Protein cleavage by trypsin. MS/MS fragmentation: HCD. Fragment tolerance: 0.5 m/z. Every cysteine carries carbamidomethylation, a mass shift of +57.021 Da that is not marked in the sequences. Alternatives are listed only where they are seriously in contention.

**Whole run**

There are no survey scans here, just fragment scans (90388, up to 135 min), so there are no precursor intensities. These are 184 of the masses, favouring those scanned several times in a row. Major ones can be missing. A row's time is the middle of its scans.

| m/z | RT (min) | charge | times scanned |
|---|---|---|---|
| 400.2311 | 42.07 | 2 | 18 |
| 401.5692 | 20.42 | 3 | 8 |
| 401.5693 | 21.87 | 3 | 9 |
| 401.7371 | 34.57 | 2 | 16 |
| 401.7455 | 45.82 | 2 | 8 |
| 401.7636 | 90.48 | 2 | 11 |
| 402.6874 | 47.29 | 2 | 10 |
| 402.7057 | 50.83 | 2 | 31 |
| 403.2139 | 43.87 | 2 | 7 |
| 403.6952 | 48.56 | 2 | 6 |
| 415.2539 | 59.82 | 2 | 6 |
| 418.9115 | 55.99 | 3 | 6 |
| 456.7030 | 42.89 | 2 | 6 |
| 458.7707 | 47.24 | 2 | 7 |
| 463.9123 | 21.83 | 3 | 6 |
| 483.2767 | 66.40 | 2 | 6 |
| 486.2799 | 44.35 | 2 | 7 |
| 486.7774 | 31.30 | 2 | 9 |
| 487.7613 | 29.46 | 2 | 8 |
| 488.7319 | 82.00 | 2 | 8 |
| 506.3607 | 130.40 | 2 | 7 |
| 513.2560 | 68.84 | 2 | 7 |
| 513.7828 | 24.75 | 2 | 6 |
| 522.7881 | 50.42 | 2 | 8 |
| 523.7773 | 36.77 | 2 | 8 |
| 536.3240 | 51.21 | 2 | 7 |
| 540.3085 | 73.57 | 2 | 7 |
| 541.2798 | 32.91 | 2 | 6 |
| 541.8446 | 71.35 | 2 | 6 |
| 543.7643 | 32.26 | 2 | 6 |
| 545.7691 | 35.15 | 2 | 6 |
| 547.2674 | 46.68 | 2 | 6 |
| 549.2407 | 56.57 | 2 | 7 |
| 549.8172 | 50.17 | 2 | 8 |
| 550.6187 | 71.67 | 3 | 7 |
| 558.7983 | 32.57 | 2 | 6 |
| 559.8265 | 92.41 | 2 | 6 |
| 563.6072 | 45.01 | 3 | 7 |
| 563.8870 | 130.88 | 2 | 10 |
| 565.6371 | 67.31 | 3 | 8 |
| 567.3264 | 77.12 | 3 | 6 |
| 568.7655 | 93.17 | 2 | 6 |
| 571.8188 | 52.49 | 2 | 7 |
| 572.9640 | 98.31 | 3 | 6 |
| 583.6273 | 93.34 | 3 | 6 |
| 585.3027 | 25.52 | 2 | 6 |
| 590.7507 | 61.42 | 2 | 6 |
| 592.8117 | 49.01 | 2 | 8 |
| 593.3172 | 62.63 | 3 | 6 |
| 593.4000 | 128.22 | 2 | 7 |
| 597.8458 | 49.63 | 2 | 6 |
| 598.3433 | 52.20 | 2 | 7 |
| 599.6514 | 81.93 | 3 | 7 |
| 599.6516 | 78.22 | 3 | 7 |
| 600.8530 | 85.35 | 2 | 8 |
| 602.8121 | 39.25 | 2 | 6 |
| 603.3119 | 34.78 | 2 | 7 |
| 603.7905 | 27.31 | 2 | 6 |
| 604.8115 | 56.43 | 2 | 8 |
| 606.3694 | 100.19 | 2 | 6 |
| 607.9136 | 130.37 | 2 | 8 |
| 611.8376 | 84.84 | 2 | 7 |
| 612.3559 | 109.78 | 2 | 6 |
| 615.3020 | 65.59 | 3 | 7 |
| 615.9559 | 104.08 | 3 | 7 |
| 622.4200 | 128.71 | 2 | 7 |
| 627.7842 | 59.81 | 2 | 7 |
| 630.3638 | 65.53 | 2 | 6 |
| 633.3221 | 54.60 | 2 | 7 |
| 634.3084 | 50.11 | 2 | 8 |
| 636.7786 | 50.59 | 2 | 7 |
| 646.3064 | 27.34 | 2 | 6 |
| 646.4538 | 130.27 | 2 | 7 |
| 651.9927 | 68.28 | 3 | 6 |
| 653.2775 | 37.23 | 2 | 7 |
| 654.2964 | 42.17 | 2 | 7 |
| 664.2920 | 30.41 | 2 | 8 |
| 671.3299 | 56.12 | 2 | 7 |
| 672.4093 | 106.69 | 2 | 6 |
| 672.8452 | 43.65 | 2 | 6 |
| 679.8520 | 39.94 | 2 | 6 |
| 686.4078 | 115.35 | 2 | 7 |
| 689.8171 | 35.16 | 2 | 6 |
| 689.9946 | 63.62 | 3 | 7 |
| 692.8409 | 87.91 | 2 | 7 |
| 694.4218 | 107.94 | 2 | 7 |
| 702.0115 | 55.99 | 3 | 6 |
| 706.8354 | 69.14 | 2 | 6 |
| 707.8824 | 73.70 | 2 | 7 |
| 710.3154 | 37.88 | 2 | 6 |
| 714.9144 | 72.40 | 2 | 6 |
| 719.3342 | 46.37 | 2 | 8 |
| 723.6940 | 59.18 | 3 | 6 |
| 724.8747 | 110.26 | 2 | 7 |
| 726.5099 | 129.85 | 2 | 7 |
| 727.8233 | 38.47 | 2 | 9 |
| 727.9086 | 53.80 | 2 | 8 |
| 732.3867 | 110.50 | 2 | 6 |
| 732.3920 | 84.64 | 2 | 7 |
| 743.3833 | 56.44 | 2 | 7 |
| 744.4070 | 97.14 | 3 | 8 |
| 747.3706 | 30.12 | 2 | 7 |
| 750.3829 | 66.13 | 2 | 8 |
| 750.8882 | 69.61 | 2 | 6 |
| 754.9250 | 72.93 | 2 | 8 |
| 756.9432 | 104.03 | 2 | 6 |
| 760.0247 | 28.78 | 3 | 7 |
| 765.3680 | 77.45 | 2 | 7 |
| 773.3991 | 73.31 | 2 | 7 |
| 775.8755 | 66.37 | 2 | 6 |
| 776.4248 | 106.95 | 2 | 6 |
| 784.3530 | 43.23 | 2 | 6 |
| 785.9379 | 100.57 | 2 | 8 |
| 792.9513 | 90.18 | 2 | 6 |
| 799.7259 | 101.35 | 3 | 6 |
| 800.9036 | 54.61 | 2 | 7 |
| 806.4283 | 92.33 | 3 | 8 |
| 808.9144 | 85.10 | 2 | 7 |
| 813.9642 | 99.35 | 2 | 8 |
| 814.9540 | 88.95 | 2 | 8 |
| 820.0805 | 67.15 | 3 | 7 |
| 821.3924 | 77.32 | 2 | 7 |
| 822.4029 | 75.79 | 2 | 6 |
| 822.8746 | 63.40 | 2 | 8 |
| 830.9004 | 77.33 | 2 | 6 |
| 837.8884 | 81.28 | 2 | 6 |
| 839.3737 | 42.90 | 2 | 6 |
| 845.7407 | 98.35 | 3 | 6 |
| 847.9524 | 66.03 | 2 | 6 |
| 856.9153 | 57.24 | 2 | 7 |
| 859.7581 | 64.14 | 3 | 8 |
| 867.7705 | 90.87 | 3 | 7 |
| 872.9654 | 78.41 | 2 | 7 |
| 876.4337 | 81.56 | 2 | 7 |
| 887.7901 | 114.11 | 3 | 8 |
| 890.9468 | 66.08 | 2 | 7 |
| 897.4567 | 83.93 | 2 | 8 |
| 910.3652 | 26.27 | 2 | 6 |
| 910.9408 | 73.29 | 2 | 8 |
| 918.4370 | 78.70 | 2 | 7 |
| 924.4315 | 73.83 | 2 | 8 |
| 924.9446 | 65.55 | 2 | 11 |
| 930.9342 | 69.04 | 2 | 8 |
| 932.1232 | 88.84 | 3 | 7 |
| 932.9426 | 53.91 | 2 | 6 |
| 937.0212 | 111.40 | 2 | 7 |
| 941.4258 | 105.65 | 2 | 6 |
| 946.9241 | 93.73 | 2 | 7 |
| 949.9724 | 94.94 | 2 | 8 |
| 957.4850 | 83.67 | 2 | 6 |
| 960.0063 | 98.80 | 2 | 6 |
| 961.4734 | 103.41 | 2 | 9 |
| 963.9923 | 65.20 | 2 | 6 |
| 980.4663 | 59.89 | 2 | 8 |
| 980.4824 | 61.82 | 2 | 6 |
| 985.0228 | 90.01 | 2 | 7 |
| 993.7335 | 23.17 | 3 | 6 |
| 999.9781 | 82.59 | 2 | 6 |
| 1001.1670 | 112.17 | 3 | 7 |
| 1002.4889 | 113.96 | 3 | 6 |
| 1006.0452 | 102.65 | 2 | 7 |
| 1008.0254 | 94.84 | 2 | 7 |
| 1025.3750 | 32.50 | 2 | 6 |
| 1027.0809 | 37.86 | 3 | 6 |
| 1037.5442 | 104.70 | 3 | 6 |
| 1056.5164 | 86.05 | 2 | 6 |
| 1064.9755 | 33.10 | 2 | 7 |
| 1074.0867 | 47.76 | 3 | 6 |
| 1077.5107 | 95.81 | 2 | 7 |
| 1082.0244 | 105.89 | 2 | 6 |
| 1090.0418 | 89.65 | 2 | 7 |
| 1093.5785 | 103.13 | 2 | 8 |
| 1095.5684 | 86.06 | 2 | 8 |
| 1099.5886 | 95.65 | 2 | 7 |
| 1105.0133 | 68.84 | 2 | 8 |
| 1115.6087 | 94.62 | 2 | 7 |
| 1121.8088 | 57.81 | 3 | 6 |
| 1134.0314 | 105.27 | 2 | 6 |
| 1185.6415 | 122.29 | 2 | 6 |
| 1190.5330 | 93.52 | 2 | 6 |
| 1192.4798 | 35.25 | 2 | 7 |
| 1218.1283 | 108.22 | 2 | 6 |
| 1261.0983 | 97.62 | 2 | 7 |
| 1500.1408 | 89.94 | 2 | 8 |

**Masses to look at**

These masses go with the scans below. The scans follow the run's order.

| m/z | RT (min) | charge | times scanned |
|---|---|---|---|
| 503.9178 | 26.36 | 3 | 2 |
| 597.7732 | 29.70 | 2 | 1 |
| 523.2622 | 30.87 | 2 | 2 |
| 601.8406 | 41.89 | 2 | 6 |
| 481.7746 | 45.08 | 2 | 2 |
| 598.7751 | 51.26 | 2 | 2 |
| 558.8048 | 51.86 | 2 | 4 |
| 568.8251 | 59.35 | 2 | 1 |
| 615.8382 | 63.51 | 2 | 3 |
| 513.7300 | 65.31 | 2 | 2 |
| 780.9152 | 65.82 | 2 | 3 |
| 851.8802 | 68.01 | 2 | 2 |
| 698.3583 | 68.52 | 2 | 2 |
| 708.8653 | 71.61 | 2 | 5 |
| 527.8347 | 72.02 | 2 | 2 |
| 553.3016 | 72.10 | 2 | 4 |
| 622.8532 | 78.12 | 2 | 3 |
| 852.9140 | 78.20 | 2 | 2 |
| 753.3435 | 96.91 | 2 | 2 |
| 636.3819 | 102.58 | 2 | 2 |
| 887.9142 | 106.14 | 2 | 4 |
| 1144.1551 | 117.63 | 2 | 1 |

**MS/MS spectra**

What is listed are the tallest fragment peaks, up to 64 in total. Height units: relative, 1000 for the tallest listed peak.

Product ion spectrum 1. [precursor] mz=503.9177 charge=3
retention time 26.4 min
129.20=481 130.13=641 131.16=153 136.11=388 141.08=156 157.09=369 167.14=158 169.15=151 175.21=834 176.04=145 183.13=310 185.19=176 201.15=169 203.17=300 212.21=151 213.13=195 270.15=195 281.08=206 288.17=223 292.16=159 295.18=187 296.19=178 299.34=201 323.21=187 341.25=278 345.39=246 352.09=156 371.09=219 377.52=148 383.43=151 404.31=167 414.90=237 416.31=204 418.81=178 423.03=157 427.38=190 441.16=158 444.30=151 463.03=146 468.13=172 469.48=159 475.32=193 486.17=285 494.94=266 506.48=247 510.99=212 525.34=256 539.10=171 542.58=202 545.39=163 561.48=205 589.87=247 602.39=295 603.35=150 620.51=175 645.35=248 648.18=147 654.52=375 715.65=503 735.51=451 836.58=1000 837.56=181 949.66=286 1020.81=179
Best match: TTEGTALTDDTTKR, 0.99
Identified fragments:
y1: 175.21
y3: 404.31
y5: 620.51
y6: 735.51
y7: 836.58
y7 2+: 418.81
y8: 949.66
y8 2+: 475.32
y9: 1020.81
y9 2+: 510.99
y11 2+: 589.87
y12 2+: 654.52
b2: 203.17
b2-H2O: 185.19
y10 2+ or b6: 561.48
y7 isotope: 837.56

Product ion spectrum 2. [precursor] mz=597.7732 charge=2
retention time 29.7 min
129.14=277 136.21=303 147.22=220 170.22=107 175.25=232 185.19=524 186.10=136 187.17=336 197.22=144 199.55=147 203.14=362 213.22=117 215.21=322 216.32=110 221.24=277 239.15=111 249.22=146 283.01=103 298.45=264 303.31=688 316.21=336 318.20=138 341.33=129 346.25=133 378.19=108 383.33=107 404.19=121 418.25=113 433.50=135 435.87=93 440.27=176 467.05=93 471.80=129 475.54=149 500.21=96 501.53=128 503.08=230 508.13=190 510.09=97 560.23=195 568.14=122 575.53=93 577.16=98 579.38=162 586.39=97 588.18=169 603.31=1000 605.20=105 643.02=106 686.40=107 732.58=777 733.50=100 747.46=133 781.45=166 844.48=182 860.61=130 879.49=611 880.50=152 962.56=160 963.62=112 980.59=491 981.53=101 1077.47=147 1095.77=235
Best match: VDTFEGQDQR, 0.99
Identified fragments:
y1: 175.25
y2: 303.31
y3: 418.25
y5: 603.31
y6: 732.58
y7: 879.49
y7 2+: 440.27
y8: 980.59
b2: 215.21
b3: 316.21
y5-NH3: 586.39
y8-H2O: 962.56
b2-H2O: 197.22
a2: 187.17
y6 isotope: 733.50
y7 isotope: 880.50
y8-H2O isotope: 963.62
y8 isotope: 981.53

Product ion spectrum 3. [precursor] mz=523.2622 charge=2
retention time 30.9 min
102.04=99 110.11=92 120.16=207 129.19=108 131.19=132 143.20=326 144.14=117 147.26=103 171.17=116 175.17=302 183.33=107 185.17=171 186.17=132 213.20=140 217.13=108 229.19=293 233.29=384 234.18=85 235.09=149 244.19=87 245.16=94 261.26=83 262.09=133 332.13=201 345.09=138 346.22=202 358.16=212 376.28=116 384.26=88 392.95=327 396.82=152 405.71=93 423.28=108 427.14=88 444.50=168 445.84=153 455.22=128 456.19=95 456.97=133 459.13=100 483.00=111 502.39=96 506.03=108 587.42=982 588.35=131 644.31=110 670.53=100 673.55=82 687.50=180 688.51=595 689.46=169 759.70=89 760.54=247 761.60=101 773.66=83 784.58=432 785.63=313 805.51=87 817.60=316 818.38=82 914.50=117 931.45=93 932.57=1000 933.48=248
Best match: NFNGGPGLNR, 0.70
Identified fragments:
y1: 175.17
y7: 670.53
y8: 784.58
y8 2+: 392.95
y9: 931.45
b2: 262.09
b3: 376.28
b6: 587.42
b7: 644.31
b2-H2O: 244.19
b2-NH3: 245.16
b3-H2O: 358.16
F immonium: 120.16
b6 isotope: 588.35

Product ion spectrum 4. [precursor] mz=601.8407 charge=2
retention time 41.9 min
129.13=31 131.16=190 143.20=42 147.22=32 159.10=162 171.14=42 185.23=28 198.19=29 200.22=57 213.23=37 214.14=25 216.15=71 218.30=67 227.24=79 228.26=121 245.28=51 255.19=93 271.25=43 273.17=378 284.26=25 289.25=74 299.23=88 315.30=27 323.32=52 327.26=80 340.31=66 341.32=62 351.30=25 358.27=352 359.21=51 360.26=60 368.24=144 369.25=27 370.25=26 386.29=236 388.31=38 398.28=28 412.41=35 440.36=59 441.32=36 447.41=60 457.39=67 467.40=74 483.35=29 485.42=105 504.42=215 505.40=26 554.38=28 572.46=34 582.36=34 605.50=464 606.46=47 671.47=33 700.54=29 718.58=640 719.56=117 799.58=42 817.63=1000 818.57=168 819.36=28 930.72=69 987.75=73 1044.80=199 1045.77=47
Best match: SAGGIVLTGSAAAK, 0.99
Identified fragments:
y1: 147.22
y2: 218.30
y3: 289.25
y5: 447.41
y6: 504.42
y7: 605.50
y8: 718.58
y9: 817.63
y10: 930.72
y11: 987.75
y12: 1044.80
b2: 159.10
b3: 216.15
b4: 273.17
b5: 386.29
b6: 485.42
y2-H2O: 200.22
y3-H2O: 271.25
y8-H2O: 700.54
y9-H2O: 799.58
b3-H2O: 198.19
b4-H2O: 255.19
b5-H2O: 368.24
b6-H2O: 467.40
a2: 131.16
a4: 245.28
a5: 358.27
a6: 457.39
b5-H2O isotope: 369.25
y6 isotope: 505.40
y7 isotope: 606.46
y8 isotope: 719.56
y9 isotope: 818.57
y12 isotope: 1045.77

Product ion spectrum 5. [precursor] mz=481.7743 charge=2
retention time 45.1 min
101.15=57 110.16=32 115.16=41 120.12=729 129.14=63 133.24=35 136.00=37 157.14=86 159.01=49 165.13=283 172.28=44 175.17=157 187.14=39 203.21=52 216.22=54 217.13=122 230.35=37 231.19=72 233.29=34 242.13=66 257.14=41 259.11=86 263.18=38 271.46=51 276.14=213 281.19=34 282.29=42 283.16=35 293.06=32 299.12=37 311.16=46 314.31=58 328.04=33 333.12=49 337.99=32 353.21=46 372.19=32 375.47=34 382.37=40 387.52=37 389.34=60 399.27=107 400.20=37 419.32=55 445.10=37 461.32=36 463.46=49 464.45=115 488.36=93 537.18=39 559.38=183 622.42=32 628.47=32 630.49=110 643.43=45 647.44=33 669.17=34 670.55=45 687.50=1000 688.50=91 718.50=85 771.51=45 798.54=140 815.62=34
Best match: FQGAAVTLR, 0.99
Identified fragments:
y1: 175.17
y3: 389.34
y4: 488.36
y5: 559.38
y6: 630.49
y7: 687.50
y8: 815.62
b2: 276.14
b3: 333.12
y1-H2O: 157.14
y8-NH3: 798.54
y8-H2O 2+: 399.27
b2-NH3: 259.11
b8-NH3: 771.51
a7: 647.44
y7 isotope: 688.50

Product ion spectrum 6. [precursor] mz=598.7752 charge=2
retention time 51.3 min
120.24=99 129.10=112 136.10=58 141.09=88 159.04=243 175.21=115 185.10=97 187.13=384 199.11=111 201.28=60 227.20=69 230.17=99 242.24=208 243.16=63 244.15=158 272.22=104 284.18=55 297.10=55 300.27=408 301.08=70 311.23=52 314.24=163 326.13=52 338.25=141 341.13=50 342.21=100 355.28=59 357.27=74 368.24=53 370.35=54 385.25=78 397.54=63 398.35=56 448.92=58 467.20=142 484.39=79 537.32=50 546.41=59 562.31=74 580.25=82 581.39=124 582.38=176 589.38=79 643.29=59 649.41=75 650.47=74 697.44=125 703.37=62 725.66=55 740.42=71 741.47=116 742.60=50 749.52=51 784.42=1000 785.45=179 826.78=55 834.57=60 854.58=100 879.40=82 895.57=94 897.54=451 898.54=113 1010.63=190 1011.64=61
Best match: GELLSDDEYR, 0.99
Identified fragments:
y1: 175.21
y2: 338.25
y3: 467.20
y4: 582.38
y5: 697.44
y6: 784.42
y7: 897.54
y8: 1010.63
b2: 187.13
b3: 300.27
y7-H2O: 879.40
a2: 159.04
a3: 272.22
a4: 385.25
Y immonium: 136.10
y6 isotope: 785.45
y7 isotope: 898.54
y8 isotope: 1011.64

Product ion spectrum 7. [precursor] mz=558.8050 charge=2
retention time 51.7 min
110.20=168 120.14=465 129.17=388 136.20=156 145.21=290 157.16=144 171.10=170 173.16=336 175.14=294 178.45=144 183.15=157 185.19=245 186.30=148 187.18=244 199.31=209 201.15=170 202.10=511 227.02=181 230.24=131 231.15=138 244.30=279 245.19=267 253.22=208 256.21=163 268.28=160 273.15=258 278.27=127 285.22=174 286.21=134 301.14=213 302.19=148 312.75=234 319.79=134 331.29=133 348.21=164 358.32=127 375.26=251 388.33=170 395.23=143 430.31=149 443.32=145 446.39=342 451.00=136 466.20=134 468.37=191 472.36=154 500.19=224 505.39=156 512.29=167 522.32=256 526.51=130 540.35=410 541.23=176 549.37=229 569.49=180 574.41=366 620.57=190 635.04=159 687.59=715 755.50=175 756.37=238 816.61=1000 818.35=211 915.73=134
Best match: SGGVELQALSR, 0.99
Identified fragments:
y1: 175.14
y3: 375.26
y4: 446.39
y5: 574.41
y6: 687.59
y7: 816.61
y8: 915.73
b2: 145.21
b3: 202.10
b4: 301.14
b5: 430.31
y1-H2O: 157.16
y3-NH3: 358.32
a4: 273.15

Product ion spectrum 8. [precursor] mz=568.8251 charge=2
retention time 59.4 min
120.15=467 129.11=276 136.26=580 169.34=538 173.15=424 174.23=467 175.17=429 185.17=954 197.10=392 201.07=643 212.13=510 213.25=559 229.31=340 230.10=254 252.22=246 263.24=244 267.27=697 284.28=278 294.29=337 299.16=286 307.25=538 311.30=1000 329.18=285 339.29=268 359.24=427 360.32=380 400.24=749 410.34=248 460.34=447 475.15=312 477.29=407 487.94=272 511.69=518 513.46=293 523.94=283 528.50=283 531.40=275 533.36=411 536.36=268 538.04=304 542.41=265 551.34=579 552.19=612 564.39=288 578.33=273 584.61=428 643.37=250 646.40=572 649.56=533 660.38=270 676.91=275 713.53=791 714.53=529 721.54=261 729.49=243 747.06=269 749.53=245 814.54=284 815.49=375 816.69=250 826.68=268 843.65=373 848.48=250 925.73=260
Best match: NPVLEALPAGR, 0.99
Identified fragments:
y4: 400.24
y5: 513.46
y6: 584.61
y7: 713.53
y8: 826.68
y9: 925.73
b2: 212.13
b3: 311.30
b5-NH3: 536.36

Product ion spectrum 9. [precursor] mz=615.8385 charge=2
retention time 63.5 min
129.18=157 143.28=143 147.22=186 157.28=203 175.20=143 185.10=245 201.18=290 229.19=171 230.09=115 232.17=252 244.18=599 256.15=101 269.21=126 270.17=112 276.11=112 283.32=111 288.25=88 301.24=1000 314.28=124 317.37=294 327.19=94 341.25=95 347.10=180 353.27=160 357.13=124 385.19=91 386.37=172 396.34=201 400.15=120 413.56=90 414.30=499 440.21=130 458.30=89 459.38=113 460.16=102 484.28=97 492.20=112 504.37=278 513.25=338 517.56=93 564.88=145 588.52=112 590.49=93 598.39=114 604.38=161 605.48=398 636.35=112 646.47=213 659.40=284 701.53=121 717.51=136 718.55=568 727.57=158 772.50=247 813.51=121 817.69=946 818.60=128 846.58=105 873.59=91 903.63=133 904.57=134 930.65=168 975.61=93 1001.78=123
Relative to scan 4, the neutral mass is about 28.00 Da heavier. Recurring here: that scan's y1, y6, y7, y8, y9 and y10. Moved by the same mass: scan 4's b3 to 244.18, b4 to 301.24, b5 to 414.30, b6 to 513.25.
Best match: [+27.9949]-SAGGIVLTGSAAAK, 0.90
Identified fragments:
y1: 147.22
y6: 504.37
y7: 605.48
y8: 718.55
y9: 817.69
y10: 930.65
b3: 244.18
b4: 301.24
b5: 414.30
b6: 513.25
b8: 727.57
y1-H2O: 129.18
y2-NH3: 201.18
y8-NH3: 701.53
b5-H2O: 396.34
a5: 386.37
y9 isotope: 818.60

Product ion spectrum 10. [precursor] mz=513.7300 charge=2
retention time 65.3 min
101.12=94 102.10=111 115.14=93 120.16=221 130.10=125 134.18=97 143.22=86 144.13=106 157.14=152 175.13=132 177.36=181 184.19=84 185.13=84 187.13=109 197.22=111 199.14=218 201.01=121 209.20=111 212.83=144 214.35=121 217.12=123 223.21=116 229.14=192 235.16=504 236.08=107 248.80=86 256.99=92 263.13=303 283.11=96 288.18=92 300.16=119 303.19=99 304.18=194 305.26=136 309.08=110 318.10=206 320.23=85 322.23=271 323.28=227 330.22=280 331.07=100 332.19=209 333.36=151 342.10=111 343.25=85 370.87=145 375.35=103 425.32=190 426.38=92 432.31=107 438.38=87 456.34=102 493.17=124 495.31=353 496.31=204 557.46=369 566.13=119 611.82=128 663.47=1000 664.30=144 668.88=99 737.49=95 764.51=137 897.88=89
Best match: DFTPEDFR, 0.98
Identified fragments:
y1: 175.13
y2: 322.23
y5: 663.47
y5 2+: 332.19
y6: 764.51
y7 2+: 456.34
b2: 263.13
y1-H2O: 157.14
y2-H2O: 304.18
a2: 235.16
F immonium: 120.16
y5 isotope: 664.30

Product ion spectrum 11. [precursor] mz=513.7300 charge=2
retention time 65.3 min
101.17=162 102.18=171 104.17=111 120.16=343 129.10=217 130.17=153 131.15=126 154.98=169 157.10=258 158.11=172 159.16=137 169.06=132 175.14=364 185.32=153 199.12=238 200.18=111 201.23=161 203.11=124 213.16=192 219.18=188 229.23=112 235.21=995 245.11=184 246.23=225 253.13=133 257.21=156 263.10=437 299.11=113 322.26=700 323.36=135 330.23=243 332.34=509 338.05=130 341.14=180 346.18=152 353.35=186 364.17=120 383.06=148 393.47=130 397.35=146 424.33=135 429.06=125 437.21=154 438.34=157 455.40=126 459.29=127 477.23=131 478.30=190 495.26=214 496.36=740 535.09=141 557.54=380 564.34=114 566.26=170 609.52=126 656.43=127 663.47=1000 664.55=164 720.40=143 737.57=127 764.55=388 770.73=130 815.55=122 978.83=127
Same precursor as scan 10 and at about the same time. Shared peaks include scan 10's b2, y1, y2, y5, y5 2+ and y6.
Best match: DFTPEDFR, 0.99
Identified fragments:
y1: 175.14
y2: 322.26
y3: 437.21
y4: 566.26
y5: 663.47
y5 2+: 332.34
y6: 764.55
b2: 263.10
b3: 364.17
y1-H2O: 157.10
b2-H2O: 245.11
b3-H2O: 346.18
a2: 235.21
F immonium: 120.16
y5 isotope: 664.55

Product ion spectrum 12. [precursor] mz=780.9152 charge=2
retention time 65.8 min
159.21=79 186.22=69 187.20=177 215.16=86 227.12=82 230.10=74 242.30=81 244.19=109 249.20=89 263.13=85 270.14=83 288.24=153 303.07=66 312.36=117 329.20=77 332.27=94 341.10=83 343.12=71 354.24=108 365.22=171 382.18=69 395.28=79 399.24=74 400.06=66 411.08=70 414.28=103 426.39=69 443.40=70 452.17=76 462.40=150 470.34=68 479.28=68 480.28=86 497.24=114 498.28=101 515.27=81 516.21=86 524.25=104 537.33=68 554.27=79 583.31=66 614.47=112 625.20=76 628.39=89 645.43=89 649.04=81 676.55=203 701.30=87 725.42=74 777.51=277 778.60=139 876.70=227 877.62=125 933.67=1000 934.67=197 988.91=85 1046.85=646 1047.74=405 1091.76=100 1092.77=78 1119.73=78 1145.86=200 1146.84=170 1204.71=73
Best match: GETQVLGVTTLGTER, 0.99
Identified fragments:
y4: 462.40
y6: 676.55
y7: 777.51
y8: 876.70
y9: 933.67
y10: 1046.85
y11: 1145.86
b2: 187.20
b3: 288.24
b6: 628.39
b4-NH3: 399.24
a2: 159.21
y7 isotope: 778.60
y8 isotope: 877.62
y9 isotope: 934.67
y10 isotope: 1047.74
y11 isotope: 1146.84

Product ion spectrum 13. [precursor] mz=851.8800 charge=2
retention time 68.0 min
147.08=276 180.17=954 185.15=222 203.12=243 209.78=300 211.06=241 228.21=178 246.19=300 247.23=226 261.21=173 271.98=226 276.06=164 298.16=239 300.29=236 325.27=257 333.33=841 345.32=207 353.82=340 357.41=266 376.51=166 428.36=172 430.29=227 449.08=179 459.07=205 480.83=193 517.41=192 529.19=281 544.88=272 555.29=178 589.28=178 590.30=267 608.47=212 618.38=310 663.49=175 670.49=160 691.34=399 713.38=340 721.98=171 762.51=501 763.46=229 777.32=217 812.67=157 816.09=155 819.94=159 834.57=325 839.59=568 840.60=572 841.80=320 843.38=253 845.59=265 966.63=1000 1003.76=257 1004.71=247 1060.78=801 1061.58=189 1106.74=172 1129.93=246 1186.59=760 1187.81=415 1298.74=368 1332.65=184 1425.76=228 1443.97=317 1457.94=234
Best match: LM[+15.9949]QQGYGFAGEGDWK, 0.99
Identified fragments:
y1: 147.08
y2: 333.33
y6: 691.34
y7: 762.51
y9: 966.63
y11: 1186.59
y13 2+: 721.98
b2: 261.21
b4: 517.41
y3-H2O: 430.29
y13-NH3: 1425.76
b7-NH3: 777.32
y7 isotope: 763.46

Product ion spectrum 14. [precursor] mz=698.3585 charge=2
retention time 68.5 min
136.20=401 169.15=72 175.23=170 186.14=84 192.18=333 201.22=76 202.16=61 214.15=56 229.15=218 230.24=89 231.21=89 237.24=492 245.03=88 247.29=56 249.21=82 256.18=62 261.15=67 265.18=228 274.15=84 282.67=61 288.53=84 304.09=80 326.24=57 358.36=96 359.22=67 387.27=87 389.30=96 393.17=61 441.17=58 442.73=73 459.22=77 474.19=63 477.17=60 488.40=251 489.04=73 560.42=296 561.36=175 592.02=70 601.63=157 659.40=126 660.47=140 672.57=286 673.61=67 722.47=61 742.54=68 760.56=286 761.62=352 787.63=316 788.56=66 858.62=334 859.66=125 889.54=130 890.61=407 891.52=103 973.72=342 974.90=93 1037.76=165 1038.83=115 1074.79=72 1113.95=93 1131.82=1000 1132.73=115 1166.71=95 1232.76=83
Best match: YTGTDADALTLVR, 0.99
Identified fragments:
y1: 175.23
y2: 274.15
y3: 387.27
y4: 488.40
y5: 601.63
y6: 672.57
y7: 787.63
y8: 858.62
y9: 973.72
y10: 1074.79
y11: 1131.82
y12: 1232.76
b2: 265.18
y2-H2O: 256.18
b2-H2O: 247.29
b3-H2O: 304.09
b9-H2O: 890.61
a2: 237.24
y6 isotope: 673.61
y7 isotope: 788.56
y8 isotope: 859.66
b9-H2O isotope: 891.52
y9 isotope: 974.90
y11 isotope: 1132.73

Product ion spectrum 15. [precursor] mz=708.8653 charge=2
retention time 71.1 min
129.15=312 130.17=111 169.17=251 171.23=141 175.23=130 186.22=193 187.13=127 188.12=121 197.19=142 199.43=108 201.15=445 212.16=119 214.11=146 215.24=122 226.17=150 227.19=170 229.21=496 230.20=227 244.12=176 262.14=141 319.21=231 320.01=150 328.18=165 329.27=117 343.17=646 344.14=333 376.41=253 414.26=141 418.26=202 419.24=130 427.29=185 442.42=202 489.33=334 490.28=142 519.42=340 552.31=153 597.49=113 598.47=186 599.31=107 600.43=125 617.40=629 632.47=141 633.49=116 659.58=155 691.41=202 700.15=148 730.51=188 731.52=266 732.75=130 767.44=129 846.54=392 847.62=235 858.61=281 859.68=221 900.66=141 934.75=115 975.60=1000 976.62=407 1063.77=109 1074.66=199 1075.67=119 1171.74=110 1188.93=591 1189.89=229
Best match: VENVEDVLTVGDK, 0.99
Identified fragments:
y2: 262.14
y3: 319.21
y4: 418.26
y5: 519.42
y6: 632.47
y7: 731.52
y8: 846.54
y9: 975.60
y10: 1074.66
y11: 1188.93
y12 2+: 659.58
b2: 229.21
b3: 343.17
b4: 442.42
y1-H2O: 129.15
b7-H2O: 767.44
a2: 201.15
a4: 414.26
parent-H2O 2+: 700.15
y8 isotope: 847.62
y9 isotope: 976.62
y10 isotope: 1075.67
y11 isotope: 1189.89

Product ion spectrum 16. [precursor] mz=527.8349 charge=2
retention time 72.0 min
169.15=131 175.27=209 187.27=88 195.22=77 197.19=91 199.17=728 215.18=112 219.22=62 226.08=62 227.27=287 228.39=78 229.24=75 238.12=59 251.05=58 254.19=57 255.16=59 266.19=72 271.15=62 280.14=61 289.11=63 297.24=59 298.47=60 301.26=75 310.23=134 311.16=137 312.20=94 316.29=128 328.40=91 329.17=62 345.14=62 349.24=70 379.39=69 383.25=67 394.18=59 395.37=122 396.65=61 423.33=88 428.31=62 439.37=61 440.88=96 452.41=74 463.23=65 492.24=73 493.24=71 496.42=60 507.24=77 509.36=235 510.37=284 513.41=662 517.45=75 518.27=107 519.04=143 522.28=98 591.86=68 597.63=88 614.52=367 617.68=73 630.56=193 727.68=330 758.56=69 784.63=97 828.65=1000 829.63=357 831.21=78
Best match: LLTLTPAGIR, 0.99
Identified fragments:
y1: 175.27
y5: 513.41
y6: 614.52
y7: 727.68
y8: 828.65
b2: 227.27
b3: 328.40
y5-NH3: 496.42
a2: 199.17
parent-H2O 2+: 519.04
y8 isotope: 829.63

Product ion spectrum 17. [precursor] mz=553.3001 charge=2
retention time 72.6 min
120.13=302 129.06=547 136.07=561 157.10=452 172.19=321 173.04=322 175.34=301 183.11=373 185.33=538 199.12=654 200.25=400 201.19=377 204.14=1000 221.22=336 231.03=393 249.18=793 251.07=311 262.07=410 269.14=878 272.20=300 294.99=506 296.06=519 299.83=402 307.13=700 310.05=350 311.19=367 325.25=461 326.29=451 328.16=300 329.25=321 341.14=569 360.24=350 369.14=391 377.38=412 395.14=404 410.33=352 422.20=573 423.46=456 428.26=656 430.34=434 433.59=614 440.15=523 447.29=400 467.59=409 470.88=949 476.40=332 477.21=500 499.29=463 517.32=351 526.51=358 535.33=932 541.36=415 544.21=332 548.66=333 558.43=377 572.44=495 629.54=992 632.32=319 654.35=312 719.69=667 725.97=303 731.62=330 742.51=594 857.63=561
Best match: M[+15.9949]TDIAQLLGK, 0.99
Identified fragments:
y2: 204.14
y4: 430.34
y5: 558.43
y6: 629.54
y7: 742.51
y8: 857.63
b2: 249.18
b4: 477.21
a1: 120.13
a2: 221.22
parent-H2O 2+: 544.21

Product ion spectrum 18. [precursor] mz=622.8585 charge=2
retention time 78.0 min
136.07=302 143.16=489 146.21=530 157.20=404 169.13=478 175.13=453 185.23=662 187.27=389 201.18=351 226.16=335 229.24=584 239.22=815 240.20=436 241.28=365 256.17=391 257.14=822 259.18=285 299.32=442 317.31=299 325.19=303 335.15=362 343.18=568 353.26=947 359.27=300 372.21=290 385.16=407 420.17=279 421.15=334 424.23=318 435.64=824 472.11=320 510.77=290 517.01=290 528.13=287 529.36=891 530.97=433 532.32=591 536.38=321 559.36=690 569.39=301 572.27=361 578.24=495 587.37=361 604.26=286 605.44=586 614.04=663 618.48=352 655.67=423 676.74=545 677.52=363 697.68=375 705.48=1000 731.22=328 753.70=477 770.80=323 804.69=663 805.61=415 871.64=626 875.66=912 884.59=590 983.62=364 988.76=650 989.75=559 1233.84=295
Best match: QQLAQFGLALR, 0.99
Identified fragments:
y1: 175.13
y3: 359.27
y5: 529.36
y6: 676.74
y7: 804.69
y8: 875.66
y9: 988.76
b2: 257.14
b5: 569.39
y1-H2O: 157.20
b2-H2O: 239.22
a2: 229.24
parent-H2O 2+: 614.04
y7 isotope: 805.61

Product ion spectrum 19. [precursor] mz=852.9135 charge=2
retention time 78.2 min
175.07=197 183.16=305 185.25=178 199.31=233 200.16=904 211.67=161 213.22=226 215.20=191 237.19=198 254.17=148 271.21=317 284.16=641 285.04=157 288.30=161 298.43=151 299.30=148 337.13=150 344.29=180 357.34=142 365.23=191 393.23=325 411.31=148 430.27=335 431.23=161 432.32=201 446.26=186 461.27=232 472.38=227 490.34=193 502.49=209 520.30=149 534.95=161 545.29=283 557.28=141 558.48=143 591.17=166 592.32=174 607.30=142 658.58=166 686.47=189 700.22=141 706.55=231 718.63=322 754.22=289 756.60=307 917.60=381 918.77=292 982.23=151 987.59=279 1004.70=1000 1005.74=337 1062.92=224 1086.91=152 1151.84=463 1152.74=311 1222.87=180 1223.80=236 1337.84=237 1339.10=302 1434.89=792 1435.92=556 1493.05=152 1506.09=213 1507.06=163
Best match: AQAPDAFSGSDLDAALR, 0.99
Identified fragments:
y1: 175.07
y2: 288.30
y4: 430.27
y5: 545.29
y6: 658.58
y9: 917.60
y10: 1004.70
y11: 1151.84
y12: 1222.87
y13: 1337.84
y14: 1434.89
y15: 1506.09
b2: 200.16
b3: 271.21
y10-NH3: 987.59
b2-NH3: 183.16
b3-NH3: 254.17
y10 isotope: 1005.74
y11 isotope: 1152.74
y14 isotope: 1435.92
y15 isotope: 1507.06

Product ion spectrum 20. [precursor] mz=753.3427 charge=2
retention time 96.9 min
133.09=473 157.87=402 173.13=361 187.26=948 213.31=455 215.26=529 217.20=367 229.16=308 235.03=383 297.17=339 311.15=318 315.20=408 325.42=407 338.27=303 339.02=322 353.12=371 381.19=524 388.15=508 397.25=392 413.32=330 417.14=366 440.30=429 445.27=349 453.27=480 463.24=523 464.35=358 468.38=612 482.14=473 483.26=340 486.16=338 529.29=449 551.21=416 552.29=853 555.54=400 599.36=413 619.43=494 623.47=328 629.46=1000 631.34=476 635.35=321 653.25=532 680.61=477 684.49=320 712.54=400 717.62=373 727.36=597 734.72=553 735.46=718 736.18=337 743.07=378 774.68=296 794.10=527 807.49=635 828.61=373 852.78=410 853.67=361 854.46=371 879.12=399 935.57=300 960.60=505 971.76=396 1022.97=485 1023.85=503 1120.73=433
Best match: unknown

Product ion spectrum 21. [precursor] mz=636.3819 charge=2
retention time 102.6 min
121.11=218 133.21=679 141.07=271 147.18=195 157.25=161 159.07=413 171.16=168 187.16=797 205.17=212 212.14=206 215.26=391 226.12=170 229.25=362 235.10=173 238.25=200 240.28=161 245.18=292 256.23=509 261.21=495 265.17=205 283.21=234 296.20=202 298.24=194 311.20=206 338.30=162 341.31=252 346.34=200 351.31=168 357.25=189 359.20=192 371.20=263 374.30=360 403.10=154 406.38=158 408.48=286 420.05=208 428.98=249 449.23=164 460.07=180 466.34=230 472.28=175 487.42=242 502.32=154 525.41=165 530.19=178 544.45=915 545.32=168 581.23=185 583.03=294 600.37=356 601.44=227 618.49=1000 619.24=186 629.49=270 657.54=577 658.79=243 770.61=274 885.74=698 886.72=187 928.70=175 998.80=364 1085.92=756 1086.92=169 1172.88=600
Best match: VSSLDLIGLLNK, 0.99
Identified fragments:
y1: 147.18
y2: 261.21
y3: 374.30
y4: 487.42
y5: 544.45
y6: 657.54
y7: 770.61
y8: 885.74
y9: 998.80
y10: 1085.92
y11: 1172.88
b2: 187.16
b5: 502.32
b3-H2O: 256.23
a2: 159.07
y5 isotope: 545.32
y8 isotope: 886.72
y10 isotope: 1086.92

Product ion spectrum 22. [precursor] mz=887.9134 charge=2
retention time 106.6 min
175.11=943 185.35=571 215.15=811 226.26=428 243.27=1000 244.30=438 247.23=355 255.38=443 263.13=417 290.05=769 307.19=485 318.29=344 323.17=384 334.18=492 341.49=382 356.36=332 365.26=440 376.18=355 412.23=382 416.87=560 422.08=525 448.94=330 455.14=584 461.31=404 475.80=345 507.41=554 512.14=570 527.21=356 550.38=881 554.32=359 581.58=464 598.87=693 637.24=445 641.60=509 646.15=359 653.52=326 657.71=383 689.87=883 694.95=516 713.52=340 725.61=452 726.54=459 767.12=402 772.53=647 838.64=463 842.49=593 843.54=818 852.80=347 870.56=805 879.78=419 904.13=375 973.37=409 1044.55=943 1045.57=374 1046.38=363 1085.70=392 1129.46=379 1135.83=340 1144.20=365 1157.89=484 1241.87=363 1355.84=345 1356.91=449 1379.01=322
Best match: EILDM[+15.9949]LSDEYLFDR, 0.99
Identified fragments:
y1: 175.11
y2: 290.05
y4: 550.38
y5: 713.52
y6: 842.49
y8: 1044.55
y12 2+: 767.12
b2: 243.27
b3: 356.36
a2: 215.15
y8 isotope: 1045.57

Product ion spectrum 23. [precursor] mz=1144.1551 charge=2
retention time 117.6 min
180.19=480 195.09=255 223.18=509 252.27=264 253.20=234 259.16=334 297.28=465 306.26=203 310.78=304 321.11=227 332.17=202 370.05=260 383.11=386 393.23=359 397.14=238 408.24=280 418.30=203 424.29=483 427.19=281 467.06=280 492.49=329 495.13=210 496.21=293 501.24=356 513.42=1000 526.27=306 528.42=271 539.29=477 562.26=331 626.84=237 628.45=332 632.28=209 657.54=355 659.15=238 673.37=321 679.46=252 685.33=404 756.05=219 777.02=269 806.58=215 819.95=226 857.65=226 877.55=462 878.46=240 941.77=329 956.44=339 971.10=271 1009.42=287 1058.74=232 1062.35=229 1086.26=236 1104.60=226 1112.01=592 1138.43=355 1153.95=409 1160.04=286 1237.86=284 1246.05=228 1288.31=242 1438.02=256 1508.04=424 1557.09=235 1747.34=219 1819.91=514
Best match: AAGGNPAQIAAQLAQTVVLPAGIR, 0.40
Identified fragments:
y5: 513.42
y12: 1237.86
y15: 1508.04
y18: 1819.91
b7: 539.29
y5-NH3: 496.21
y8-H2O: 806.58

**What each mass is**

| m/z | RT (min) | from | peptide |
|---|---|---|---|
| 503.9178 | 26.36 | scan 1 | TTEGTALTDDTTKR |
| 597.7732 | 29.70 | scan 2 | VDTFEGQDQR |
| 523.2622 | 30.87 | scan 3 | NFNGGPGLNR (uncertain) |
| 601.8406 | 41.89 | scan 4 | SAGGIVLTGSAAAK |
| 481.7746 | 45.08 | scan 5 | FQGAAVTLR |
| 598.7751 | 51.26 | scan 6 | GELLSDDEYR |
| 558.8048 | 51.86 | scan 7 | SGGVELQALSR |
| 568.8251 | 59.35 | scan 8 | NPVLEALPAGR |
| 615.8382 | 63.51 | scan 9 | [+27.9949]-SAGGIVLTGSAAAK |
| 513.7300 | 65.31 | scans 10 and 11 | DFTPEDFR |
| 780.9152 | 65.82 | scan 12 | GETQVLGVTTLGTER |
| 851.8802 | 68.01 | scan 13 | LM[+15.9949]QQGYGFAGEGDWK |
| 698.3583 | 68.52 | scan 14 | YTGTDADALTLVR |
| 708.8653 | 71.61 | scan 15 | VENVEDVLTVGDK |
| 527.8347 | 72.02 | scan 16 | LLTLTPAGIR |
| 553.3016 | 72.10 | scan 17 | M[+15.9949]TDIAQLLGK |
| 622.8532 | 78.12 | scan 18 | QQLAQFGLALR |
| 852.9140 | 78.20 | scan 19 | AQAPDAFSGSDLDAALR |
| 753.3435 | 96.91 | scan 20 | unknown |
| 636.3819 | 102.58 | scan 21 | VSSLDLIGLLNK |
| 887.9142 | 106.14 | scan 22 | EILDM[+15.9949]LSDEYLFDR |
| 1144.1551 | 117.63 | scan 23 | AAGGNPAQIAAQLAQTVVLPAGIR (only a guess) |